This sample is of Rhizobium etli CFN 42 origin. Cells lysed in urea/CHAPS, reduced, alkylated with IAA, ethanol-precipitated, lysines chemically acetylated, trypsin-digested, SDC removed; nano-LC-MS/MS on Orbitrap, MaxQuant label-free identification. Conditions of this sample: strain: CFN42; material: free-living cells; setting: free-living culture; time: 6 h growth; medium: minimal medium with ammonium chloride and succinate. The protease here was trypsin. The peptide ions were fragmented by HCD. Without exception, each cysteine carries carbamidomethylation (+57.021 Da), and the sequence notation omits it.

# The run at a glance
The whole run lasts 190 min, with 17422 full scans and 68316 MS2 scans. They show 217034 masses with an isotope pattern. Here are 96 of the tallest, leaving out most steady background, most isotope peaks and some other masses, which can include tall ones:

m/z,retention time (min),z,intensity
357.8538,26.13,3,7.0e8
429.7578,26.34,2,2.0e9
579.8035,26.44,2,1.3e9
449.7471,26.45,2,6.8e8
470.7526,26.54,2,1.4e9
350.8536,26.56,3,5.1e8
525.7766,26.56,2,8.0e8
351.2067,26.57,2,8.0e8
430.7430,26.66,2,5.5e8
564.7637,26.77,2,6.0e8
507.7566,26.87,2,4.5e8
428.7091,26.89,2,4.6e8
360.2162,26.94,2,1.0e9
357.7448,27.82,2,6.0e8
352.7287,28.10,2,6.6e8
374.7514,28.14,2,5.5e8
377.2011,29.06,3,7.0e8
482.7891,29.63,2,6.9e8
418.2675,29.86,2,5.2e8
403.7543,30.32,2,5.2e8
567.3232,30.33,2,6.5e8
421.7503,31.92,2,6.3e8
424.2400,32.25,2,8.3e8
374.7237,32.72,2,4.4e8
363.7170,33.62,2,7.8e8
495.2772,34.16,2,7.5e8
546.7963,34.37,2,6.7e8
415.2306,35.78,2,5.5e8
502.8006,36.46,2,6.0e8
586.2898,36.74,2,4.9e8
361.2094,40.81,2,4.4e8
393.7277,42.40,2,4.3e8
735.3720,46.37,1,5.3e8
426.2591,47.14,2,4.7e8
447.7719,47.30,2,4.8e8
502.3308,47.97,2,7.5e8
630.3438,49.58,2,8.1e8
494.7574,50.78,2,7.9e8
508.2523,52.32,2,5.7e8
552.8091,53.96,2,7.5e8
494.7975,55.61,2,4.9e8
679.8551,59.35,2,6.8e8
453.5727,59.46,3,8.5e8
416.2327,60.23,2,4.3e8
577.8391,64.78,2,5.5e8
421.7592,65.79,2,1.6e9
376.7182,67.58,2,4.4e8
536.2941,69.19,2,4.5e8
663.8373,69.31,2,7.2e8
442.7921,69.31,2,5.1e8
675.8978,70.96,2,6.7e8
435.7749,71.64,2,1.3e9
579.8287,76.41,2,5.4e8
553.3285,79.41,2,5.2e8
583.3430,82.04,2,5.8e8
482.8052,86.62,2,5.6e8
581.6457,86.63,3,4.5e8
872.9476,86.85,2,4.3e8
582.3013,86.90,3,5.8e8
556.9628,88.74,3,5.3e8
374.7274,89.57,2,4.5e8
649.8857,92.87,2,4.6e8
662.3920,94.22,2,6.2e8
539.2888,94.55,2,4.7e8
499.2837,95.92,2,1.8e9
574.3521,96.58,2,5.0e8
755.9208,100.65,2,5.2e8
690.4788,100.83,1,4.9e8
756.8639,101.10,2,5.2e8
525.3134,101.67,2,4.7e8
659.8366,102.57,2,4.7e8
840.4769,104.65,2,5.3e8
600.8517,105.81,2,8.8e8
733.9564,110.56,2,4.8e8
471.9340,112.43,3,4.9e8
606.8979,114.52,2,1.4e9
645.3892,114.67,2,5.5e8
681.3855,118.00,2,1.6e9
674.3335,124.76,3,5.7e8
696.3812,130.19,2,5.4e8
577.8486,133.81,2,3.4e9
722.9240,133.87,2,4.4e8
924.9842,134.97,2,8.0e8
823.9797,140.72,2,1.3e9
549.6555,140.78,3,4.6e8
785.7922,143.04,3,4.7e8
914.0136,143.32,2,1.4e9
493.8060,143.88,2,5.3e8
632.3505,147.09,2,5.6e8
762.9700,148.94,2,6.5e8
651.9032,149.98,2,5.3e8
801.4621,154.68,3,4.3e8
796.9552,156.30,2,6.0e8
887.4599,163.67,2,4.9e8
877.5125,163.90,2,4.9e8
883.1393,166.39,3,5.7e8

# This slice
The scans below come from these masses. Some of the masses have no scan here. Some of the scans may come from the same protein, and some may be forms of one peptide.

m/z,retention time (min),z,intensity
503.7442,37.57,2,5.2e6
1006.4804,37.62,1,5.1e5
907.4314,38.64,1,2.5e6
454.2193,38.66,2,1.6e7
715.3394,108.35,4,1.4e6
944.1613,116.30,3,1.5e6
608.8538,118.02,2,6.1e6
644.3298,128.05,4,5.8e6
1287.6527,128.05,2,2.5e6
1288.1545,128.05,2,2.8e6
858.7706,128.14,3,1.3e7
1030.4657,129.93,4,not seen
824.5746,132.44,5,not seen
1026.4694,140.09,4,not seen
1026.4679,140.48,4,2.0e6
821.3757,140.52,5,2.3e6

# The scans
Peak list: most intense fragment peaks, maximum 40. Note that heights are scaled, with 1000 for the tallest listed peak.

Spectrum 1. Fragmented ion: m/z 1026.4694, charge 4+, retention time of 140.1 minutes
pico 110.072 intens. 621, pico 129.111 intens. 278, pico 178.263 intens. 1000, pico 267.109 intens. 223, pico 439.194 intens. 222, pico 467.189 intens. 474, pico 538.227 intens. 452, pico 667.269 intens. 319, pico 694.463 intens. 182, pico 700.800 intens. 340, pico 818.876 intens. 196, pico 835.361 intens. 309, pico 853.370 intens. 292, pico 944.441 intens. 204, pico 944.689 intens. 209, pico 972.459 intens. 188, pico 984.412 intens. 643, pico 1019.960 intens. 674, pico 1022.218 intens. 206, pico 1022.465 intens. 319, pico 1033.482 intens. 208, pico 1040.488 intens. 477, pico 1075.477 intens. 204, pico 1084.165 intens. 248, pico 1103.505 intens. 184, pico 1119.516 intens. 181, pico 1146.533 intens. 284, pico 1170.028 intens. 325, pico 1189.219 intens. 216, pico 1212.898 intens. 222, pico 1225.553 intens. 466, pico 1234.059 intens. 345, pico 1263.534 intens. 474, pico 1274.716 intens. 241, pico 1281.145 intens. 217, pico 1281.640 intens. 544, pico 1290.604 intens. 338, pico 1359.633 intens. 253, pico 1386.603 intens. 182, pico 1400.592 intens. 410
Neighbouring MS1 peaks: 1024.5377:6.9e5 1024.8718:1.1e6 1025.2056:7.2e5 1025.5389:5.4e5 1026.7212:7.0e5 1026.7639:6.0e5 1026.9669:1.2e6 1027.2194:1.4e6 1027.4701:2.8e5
Matched peaks: 972.459 is y8, 1103.505 is y9 +M, 1263.534 is y10 +C, 1400.592 is y11 +H, 700.800 is y11²⁺, 1019.960 is y17²⁺, 1119.516 is y19²⁺ +AQ, 1170.028 is y20²⁺ +T, 1234.059 is y21²⁺ +Q, 1290.604 is y22²⁺ +L, 1040.488 is y27³⁺, 1084.165 is y28³⁺ +M, 1189.219 is y31³⁺ +ESV, 1212.898 is y32³⁺ +A, 467.189 is b4, 538.227 is b5 +A, 667.269 is b6 +E, 853.370 is b8 +SV, 984.412 is b9 +M, 1386.603 is b13, 818.876 is b15²⁺ +HL, 1075.477 is y18-NH3²⁺, 1225.553 is y21-NH3²⁺, 835.361 is b8-H2O, 439.194 is a4, 1022.218 is parent-NH3⁴⁺, 267.109 is internal-EH, 110.072 is imm. H, 1022.465 is parent-NH3⁴⁺ M+1
Best candidate: AEEHAESVMPGFTHLQTAQPVTFGHHCMAYVEMFGR (90%)
Protein: Argininosuccinate lyase (argH, Q2K3P2)

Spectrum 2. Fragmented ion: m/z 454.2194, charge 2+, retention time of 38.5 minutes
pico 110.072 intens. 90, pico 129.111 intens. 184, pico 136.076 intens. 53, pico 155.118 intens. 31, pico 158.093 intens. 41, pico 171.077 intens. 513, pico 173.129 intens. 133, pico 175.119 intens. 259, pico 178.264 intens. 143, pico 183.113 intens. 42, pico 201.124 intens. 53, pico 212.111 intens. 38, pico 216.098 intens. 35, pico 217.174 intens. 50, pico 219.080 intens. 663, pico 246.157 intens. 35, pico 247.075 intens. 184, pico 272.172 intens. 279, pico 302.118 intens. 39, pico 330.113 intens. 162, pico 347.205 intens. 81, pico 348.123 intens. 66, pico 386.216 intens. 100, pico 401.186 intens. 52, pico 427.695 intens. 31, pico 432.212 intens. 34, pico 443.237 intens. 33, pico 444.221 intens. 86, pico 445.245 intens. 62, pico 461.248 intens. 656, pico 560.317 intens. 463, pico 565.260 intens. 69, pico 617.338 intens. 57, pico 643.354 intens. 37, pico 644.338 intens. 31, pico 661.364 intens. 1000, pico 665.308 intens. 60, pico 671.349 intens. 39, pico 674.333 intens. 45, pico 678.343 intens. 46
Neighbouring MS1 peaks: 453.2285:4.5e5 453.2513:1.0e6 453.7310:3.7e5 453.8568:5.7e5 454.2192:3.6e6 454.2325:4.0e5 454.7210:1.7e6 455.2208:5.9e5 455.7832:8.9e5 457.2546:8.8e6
Matched peaks: 175.119 is y1 +R, 246.157 is y2 +A, 347.205 is y3 +T, 461.248 is y4 +N, 560.317 is y5 +V, 661.364 is y6 +T, 247.075 is b2 +DM, 348.123 is b3 +T, 158.093 is y1-NH3, 443.237 is y4-H2O, 444.221 is y4-NH3, 643.354 is y6-H2O, 644.338 is y6-NH3, 330.113 is b3-H2O, 219.080 is a2, 173.129 is internal-TV-CO, 183.113 is internal-TV-H2O, 201.124 is internal-TV, 216.098 is internal-NT
Best candidate: DMTVNTAR (99%)
Protein: Argininosuccinate lyase (argH, Q2K3P2)

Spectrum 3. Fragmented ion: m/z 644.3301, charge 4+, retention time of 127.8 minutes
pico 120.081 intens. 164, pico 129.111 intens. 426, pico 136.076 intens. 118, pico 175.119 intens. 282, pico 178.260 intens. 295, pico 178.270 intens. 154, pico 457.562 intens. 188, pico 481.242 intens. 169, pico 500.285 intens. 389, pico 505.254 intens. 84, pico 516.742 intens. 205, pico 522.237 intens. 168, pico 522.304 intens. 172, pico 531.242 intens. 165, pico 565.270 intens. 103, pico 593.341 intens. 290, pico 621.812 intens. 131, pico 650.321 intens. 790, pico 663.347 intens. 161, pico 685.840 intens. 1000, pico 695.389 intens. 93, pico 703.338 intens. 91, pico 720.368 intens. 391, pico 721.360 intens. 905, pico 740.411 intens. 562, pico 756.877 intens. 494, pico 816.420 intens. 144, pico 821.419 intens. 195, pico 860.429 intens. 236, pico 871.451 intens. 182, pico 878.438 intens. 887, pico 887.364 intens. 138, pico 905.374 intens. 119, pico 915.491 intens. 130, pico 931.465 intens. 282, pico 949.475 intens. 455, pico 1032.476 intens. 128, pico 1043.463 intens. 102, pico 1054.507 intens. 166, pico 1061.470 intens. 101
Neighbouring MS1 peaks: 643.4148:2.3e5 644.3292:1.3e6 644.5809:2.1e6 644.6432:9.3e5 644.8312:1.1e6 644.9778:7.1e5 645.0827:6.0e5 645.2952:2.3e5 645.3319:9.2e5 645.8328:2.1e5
Matched peaks: 175.119 is y1 +R, 500.285 is y4 +PID, 663.347 is y5 +Y, 720.368 is y6 +G, 821.419 is y7 +T, 878.438 is y8 +G, 949.475 is y9 +A, 1032.476 is b9, 516.742 is b9²⁺, 565.270 is b10²⁺ +P, 621.812 is b11²⁺ +I, 650.321 is b12²⁺ +G, 685.840 is b13²⁺ +A, 457.562 is b13³⁺, 721.360 is b14²⁺ +A, 481.242 is b14³⁺, 756.877 is b15²⁺ +A, 703.338 is y6-NH3, 860.429 is y8-H2O, 931.465 is y9-H2O, 871.451 is y18-NH3²⁺, 136.076 is imm. Y
Best candidate: HAIEHLDESPIGAAALAGTGYPIDR (99%)
Protein: Argininosuccinate lyase (argH, Q2K3P2)

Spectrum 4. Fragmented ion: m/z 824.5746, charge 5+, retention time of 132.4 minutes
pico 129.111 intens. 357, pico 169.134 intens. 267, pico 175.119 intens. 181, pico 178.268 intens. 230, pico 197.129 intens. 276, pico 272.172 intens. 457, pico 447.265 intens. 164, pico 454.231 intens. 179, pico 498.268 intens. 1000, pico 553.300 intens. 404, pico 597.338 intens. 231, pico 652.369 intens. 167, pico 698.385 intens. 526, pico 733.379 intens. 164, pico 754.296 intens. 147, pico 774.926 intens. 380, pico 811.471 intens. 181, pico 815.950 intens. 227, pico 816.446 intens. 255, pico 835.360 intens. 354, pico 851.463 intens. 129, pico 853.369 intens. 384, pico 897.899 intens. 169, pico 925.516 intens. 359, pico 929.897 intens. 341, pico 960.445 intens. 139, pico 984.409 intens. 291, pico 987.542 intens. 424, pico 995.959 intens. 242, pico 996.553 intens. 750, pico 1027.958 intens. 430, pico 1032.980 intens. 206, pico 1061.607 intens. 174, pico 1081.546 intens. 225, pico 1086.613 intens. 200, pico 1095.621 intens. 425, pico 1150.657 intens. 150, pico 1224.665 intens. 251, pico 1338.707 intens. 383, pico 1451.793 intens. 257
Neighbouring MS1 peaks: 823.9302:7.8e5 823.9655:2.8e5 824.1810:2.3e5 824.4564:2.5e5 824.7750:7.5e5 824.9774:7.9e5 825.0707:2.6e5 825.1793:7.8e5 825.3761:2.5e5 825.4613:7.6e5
Matched peaks: 175.119 is y1 +R, 929.897 is y15²⁺, 1027.958 is y17²⁺ +PV, 754.296 is b7, 853.369 is b8 +V, 984.409 is b9 +M, 1032.980 is b19²⁺, 897.899 is y15-CH4SO²⁺, 995.959 is y17-CH4SO²⁺, 835.360 is b8-H2O, 960.445 is b18-NH3²⁺
Best candidate: AEEHAESVMPGFTHLQTAQPVTFGHHCM[Oxidation]AYVEMFGR (35%); alternatively AEEHAESVMPGFTHLQTAQPVTFGHHCMAYVEM[Oxidation]FGR (25%)
Protein: Argininosuccinate lyase (argH, Q2K3P2), if the peptide is right

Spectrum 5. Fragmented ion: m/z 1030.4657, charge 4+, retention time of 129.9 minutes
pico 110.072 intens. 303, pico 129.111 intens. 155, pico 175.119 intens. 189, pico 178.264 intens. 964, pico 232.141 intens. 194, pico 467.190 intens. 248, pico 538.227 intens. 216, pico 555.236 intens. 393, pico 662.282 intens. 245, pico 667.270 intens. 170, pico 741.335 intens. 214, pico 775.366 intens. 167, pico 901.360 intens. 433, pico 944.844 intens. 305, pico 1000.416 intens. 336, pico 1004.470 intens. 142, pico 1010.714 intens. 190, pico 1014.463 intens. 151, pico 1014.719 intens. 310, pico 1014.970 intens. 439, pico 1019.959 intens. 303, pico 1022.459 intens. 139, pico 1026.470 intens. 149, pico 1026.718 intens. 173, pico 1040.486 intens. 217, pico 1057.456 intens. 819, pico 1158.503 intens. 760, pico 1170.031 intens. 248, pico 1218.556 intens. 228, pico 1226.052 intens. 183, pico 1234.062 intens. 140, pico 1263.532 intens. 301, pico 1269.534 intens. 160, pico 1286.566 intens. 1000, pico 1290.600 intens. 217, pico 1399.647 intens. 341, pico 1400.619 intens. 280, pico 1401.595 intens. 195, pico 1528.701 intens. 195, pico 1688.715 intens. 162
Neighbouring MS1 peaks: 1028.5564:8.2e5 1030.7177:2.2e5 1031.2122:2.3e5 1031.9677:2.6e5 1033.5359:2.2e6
Relative to scan 1, the neutral mass is about 15.99 Da heavier. Shared peaks include scan 1's b5, b6, y10, y17²⁺, y20²⁺, y21²⁺, y22²⁺ and y27³⁺.
Matched peaks: 175.119 is y1 +R, 232.141 is y2 +G, 1263.532 is y10, 1019.959 is y17²⁺, 1170.031 is y20²⁺ +TAQ, 1234.062 is y21²⁺ +Q, 1290.600 is y22²⁺ +L, 1040.486 is y27³⁺, 467.190 is b4, 538.227 is b5 +A, 667.270 is b6 +E, 1014.463 is parent-CH4SO⁴⁺, 110.072 is imm. H, 1014.719 is parent-CH4SO⁴⁺ M+1, 1014.970 is parent-CH4SO⁴⁺ M+2
Best candidate: AEEHAESVM[Oxidation]PGFTHLQTAQPVTFGHHCMAYVEMFGR (90%)
Protein: Argininosuccinate lyase (argH, Q2K3P2)

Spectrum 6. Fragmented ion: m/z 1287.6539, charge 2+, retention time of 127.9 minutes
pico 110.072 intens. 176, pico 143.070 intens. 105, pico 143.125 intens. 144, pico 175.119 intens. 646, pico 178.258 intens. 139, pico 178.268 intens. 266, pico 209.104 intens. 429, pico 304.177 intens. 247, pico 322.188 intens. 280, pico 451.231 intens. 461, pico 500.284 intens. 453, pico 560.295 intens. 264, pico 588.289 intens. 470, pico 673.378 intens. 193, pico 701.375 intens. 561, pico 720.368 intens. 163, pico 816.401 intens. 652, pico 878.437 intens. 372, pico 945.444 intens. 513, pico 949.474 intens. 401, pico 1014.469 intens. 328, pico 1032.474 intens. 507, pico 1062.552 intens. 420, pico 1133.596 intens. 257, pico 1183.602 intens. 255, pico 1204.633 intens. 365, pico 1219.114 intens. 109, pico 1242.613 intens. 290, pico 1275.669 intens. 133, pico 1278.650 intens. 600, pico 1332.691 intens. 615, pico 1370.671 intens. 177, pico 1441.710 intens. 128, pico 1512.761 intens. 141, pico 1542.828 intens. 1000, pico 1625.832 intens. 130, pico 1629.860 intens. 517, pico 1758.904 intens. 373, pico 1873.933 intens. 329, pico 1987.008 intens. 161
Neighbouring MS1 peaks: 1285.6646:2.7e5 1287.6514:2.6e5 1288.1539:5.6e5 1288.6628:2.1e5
The same neutral mass as scan 3, at another charge and at about the same time. Recurring here: scan 3's b9, y1, y4, y6, y8 and y9.
Matched peaks: 175.119 is y1 +R, 500.284 is y4 +PID, 720.368 is y6 +GY, 878.437 is y8 +GT, 949.474 is y9 +A, 1062.552 is y10 +L, 1133.596 is y11 +A, 1204.633 is y12 +A, 1275.669 is y13 +A, 1332.691 is y14 +G, 1542.828 is y16 +PI, 1629.860 is y17 +S, 1758.904 is y18 +E, 1873.933 is y19 +D, 1987.008 is y20 +L, 1183.602 is y23²⁺ +IEH, 1219.114 is y24²⁺ +A, 209.104 is b2 +HA, 322.188 is b3 +I, 451.231 is b4 +E, 588.289 is b5 +H, 701.375 is b6 +L, 816.401 is b7 +D, 945.444 is b8 +E, 1032.474 is b9 +S, 1242.613 is b11 +PI, 1370.671 is b13 +GA, 1441.710 is b14 +A, 1625.832 is b16 +AL, 304.177 is b3-H2O, 1014.469 is b9-H2O, 560.295 is a5, 673.378 is a6, 1278.650 is parent-H2O²⁺, 110.072 is imm. H
Best candidate: HAIEHLDESPIGAAALAGTGYPIDR (99%)
Protein: Argininosuccinate lyase (argH, Q2K3P2)

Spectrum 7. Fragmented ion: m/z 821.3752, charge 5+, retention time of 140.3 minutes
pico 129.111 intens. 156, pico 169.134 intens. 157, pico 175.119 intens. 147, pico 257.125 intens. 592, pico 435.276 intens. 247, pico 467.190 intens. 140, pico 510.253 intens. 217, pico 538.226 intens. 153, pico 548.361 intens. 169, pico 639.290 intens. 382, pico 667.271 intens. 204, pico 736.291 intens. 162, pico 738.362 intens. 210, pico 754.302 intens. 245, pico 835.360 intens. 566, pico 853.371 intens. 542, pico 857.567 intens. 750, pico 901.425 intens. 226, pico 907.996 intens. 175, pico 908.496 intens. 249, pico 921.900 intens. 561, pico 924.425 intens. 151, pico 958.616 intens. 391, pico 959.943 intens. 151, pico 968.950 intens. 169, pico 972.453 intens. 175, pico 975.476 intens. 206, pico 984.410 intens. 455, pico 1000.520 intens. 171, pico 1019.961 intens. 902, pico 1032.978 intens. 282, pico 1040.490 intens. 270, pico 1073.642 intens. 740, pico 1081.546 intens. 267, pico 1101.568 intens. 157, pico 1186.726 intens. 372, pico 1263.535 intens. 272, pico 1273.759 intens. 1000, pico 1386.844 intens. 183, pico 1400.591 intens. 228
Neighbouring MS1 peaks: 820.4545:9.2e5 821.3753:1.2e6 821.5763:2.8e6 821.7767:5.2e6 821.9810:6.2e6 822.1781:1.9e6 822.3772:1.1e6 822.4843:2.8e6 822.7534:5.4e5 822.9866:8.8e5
Same neutral mass as scan 1, at another charge and at about the same time. Shared peaks include scan 1's b5, b6, b8, b9, y10, y11, y17²⁺ and y27³⁺.
Matched peaks: 175.119 is y1 +R, 510.253 is y4 +MFG, 639.290 is y5 +E, 738.362 is y6 +V, 901.425 is y7 +Y, 1263.535 is y10 +CMA, 1400.591 is y11 +H, 921.900 is y15²⁺, 1019.961 is y17²⁺ +PV, 1040.490 is y27³⁺, 467.190 is b4, 538.226 is b5 +A, 667.271 is b6 +E, 754.302 is b7 +S, 853.371 is b8 +V, 984.410 is b9 +M, 968.950 is b18²⁺, 1032.978 is b19²⁺ +Q, 736.291 is b7-H2O, 835.360 is b8-H2O, 924.425 is b17-H2O²⁺, 959.943 is b18-H2O²⁺
Best candidate: AEEHAESVMPGFTHLQTAQPVTFGHHCMAYVEMFGR (90%)
Protein: Argininosuccinate lyase (argH, Q2K3P2)

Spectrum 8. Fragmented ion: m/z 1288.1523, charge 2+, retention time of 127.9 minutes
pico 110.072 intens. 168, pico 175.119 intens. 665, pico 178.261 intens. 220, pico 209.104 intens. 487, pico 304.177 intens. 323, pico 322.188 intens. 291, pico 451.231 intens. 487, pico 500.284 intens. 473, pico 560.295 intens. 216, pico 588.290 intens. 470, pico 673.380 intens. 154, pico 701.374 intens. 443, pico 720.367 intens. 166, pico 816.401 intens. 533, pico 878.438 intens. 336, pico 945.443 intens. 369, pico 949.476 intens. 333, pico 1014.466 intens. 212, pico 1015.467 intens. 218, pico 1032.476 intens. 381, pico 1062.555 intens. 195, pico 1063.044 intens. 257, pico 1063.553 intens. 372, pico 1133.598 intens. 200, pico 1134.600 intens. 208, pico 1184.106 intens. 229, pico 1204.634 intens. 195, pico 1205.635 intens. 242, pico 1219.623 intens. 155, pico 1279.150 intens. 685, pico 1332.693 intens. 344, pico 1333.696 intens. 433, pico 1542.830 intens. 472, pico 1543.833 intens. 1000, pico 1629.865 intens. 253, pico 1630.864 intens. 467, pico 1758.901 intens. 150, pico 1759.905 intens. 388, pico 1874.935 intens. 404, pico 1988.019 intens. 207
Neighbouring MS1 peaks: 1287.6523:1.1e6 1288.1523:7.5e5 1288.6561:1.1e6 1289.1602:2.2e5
Matched peaks: 175.119 is y1 +R, 500.284 is y4 +PID, 720.367 is y6 +GY, 878.438 is y8 +GT, 949.476 is y9 +A, 1062.555 is y10 +L, 1133.598 is y11 +A, 1204.634 is y12 +A, 1332.693 is y14 +GA, 1542.830 is y16 +PI, 1629.865 is y17 +S, 1758.901 is y18 +E, 209.104 is b2 +HA, 322.188 is b3 +I, 451.231 is b4 +E, 588.290 is b5 +H, 701.374 is b6 +L, 816.401 is b7 +D, 945.443 is b8 +E, 1032.476 is b9 +S, 304.177 is b3-H2O, 1014.466 is b9-H2O, 560.295 is a5, 673.380 is a6, 1279.150 is parent-NH3²⁺, 110.072 is imm. H, 1015.467 is b9-H2O M+1, 1063.553 is y10 M+1, 1134.600 is y11 M+1, 1205.635 is y12 M+1, 1333.696 is y14 M+1, 1543.833 is y16 M+1, 1630.864 is y17 M+1, 1759.905 is y18 M+1
Best candidate: HAIEHLDESPIGAAALAGTGYPIDR selected as M+1 (99%)
Protein: Argininosuccinate lyase (argH, Q2K3P2)

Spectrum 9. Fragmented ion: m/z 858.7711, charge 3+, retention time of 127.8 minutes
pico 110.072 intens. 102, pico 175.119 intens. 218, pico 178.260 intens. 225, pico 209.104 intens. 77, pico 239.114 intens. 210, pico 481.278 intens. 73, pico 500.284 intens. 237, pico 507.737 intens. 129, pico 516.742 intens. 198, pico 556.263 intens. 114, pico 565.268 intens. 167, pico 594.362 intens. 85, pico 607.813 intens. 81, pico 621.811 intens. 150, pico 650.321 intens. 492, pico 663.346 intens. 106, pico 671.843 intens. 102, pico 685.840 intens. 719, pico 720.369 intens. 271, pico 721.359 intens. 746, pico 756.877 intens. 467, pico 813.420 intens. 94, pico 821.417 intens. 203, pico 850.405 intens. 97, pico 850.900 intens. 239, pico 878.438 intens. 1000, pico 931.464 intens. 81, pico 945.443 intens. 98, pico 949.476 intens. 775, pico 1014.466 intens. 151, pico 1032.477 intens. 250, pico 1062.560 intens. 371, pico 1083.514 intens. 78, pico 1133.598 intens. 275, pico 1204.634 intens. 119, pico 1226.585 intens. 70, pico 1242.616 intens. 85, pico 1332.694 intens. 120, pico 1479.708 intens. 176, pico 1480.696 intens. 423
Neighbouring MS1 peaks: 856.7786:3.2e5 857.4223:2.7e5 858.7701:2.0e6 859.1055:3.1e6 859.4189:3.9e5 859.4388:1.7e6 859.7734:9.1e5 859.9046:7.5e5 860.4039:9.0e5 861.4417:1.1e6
Same neutral mass as scan 3, at another charge and at about the same time. Shared peaks include that scan's b15²⁺, y1, y4, y5, y6, y7, y8 and y9.
Matched peaks: 175.119 is y1 +R, 500.284 is y4 +PID, 663.346 is y5 +Y, 720.369 is y6 +G, 821.417 is y7 +T, 878.438 is y8 +G, 949.476 is y9 +A, 1062.560 is y10 +L, 1133.598 is y11 +A, 1204.634 is y12 +A, 1332.694 is y14 +GA, 209.104 is b2 +HA, 945.443 is b8, 1032.477 is b9 +S, 516.742 is b9²⁺, 565.268 is b10²⁺ +P, 1242.616 is b11 +I, 621.811 is b11²⁺, 650.321 is b12²⁺ +G, 685.840 is b13²⁺ +A, 721.359 is b14²⁺ +A, 756.877 is b15²⁺ +A, 813.420 is b16²⁺ +L, 931.464 is y9-H2O, 1014.466 is b9-H2O, 507.737 is b9-H2O²⁺, 556.263 is b10-H2O²⁺, 481.278 is internal-PIGAAA, 110.072 is imm. H
Best candidate: HAIEHLDESPIGAAALAGTGYPIDR (99%)
Protein: Argininosuccinate lyase (argH, Q2K3P2)

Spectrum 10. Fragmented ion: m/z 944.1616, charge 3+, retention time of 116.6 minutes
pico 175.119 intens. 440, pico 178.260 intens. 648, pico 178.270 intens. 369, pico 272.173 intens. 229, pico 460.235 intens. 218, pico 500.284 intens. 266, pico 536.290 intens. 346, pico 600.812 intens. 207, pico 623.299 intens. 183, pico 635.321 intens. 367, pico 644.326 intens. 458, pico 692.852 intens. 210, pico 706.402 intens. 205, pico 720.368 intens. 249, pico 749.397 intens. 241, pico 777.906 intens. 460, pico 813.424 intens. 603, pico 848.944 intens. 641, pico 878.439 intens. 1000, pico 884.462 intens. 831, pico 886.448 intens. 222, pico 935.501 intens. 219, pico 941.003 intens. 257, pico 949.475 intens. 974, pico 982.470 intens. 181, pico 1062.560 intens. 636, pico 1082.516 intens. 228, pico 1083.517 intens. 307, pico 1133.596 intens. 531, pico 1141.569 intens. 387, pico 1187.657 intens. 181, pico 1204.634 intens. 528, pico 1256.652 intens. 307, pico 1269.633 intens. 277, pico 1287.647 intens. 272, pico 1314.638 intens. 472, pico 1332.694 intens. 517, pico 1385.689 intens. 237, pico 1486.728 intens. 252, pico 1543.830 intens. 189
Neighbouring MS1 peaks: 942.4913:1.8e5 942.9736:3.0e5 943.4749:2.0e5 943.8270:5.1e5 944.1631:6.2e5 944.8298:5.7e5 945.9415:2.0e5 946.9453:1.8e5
Matched peaks: 175.119 is y1 +R, 500.284 is y4 +PID, 720.368 is y6 +GY, 878.439 is y8 +GT, 949.475 is y9 +A, 1062.560 is y10 +L, 1133.596 is y11 +A, 1204.634 is y12 +A, 1332.694 is y14 +GA, 706.402 is b6, 536.290 is b9²⁺ +HLD, 600.812 is b10²⁺ +E, 1287.647 is b11 +S, 644.326 is b11²⁺, 692.852 is b12²⁺ +P, 749.397 is b13²⁺ +I, 777.906 is b14²⁺ +G, 813.424 is b15²⁺ +A, 848.944 is b16²⁺ +A, 884.462 is b17²⁺ +A, 941.003 is b18²⁺ +L, 1269.633 is b11-H2O, 635.321 is b11-H2O²⁺
Best candidate: VRHAIEHLDESPIGAAALAGTGYPIDR selected as M+1 (99%)
Protein: Argininosuccinate lyase (argH, Q2K3P2)

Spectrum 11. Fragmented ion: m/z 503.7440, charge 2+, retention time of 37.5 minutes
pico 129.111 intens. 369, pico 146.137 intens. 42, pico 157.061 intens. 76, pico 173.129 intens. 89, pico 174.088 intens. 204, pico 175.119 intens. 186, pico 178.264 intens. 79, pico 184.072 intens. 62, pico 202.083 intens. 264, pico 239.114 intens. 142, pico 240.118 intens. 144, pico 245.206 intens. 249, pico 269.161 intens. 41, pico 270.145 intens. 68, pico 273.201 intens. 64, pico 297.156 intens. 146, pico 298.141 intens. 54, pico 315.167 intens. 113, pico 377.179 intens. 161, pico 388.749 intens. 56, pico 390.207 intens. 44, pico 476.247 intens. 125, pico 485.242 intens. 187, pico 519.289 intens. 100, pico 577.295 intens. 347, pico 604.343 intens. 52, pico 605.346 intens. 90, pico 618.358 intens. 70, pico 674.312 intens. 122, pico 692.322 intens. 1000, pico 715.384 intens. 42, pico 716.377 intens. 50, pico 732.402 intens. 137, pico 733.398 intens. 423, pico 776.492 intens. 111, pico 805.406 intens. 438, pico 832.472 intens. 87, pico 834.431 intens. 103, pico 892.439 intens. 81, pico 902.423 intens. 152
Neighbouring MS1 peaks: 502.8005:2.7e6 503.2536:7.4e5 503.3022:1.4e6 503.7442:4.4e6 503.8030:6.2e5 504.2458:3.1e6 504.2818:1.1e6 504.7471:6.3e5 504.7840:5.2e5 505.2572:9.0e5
Matched peaks: 175.119 is y1 +R, 377.179 is y3 +SD, 476.247 is y4 +V, 577.295 is y5 +T, 692.322 is y6 +D, 805.406 is y7 +I, 892.439 is y8 +S, 202.083 is b2 +NS, 315.167 is b3 +I, 674.312 is y6-H2O, 184.072 is b2-H2O, 297.156 is b3-H2O, 298.141 is b3-NH3, 174.088 is a2
Best candidate: NSIDTVSDR (99%)
Protein: Argininosuccinate lyase (argH, Q2K3P2)

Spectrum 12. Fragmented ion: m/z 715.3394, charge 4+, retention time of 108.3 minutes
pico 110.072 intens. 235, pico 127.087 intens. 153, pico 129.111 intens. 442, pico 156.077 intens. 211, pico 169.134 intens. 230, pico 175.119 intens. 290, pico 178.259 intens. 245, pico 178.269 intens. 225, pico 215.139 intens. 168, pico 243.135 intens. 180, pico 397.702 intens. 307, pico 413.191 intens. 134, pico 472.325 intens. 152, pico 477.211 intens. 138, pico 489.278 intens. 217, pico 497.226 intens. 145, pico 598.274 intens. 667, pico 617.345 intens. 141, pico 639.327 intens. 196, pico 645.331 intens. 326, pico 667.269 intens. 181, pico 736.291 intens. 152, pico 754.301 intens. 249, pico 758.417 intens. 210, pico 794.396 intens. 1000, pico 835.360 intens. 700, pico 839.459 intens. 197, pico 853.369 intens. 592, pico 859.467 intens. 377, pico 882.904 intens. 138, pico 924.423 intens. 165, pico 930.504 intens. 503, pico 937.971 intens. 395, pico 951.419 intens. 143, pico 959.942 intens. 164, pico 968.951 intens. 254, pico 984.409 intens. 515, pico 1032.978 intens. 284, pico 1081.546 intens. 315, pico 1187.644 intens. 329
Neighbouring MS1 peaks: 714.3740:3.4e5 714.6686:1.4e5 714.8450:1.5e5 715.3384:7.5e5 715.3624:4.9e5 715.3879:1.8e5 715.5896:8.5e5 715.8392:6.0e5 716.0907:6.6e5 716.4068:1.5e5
Relative to scan 7, the neutral mass is about 1244.51 Da lighter. Recurring here: that scan's b6, b7, b8, b9, b18²⁺ and b19²⁺. Shifted by that mass, divided by the ion's charge: scan 7's y11 to 156.077 (y1 here), y17²⁺ to 397.702 (y7²⁺ here).
Matched peaks: 156.077 is y1 +H, 497.226 is y4 +FGH, 598.274 is y5 +T, 794.396 is y7 +PV, 397.702 is y7²⁺, 937.971 is y17²⁺, 667.269 is b6, 754.301 is b7 +S, 853.369 is b8 +V, 984.409 is b9 +M, 882.904 is b16²⁺, 968.951 is b18²⁺ +TA, 1032.978 is b19²⁺ +Q, 736.291 is b7-H2O, 835.360 is b8-H2O, 924.423 is b17-H2O²⁺, 959.942 is b18-H2O²⁺, 639.327 is internal-PVTFGH, 110.072 is imm. H
Best candidate: AEEHAESVMPGFTHLQTAQPVTFGHH (90%)
Protein: Argininosuccinate lyase (argH, Q2K3P2)

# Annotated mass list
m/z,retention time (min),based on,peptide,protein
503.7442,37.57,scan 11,NSIDTVSDR,argH
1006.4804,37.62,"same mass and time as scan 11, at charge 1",NSIDTVSDR,argH
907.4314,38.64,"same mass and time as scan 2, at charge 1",DMTVNTAR,argH
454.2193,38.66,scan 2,DMTVNTAR,argH
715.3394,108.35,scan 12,AEEHAESVMPGFTHLQTAQPVTFGHH,argH
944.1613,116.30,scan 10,VRHAIEHLDESPIGAAALAGTGYPIDR selected as M+1,argH
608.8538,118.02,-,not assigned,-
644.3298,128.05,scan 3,HAIEHLDESPIGAAALAGTGYPIDR,argH
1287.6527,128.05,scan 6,HAIEHLDESPIGAAALAGTGYPIDR,argH
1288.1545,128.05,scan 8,HAIEHLDESPIGAAALAGTGYPIDR selected as M+1,argH
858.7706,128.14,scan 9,HAIEHLDESPIGAAALAGTGYPIDR,argH
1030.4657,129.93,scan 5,AEEHAESVM[Oxidation]PGFTHLQTAQPVTFGHHCMAYVEMFGR,argH
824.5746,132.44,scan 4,AEEHAESVMPGFTHLQTAQPVTFGHHCM[Oxidation]AYVEMFGR (only a guess),"argH, if the peptide is right"
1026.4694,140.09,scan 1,AEEHAESVMPGFTHLQTAQPVTFGHHCMAYVEMFGR,argH
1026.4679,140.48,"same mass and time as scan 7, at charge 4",AEEHAESVMPGFTHLQTAQPVTFGHHCMAYVEMFGR,argH
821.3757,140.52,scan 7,AEEHAESVMPGFTHLQTAQPVTFGHHCMAYVEMFGR,argH

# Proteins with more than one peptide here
- Scans 1, 2, 3, 5, 6, 7, 8, 9, 10, 11 and 12: 6 peptides of Argininosuccinate lyase (argH, Q2K3P2). These scans cover residues 153-188, 193-219, 234-242 and 358-365 of its 467 residues. Scan 4 may belong here too.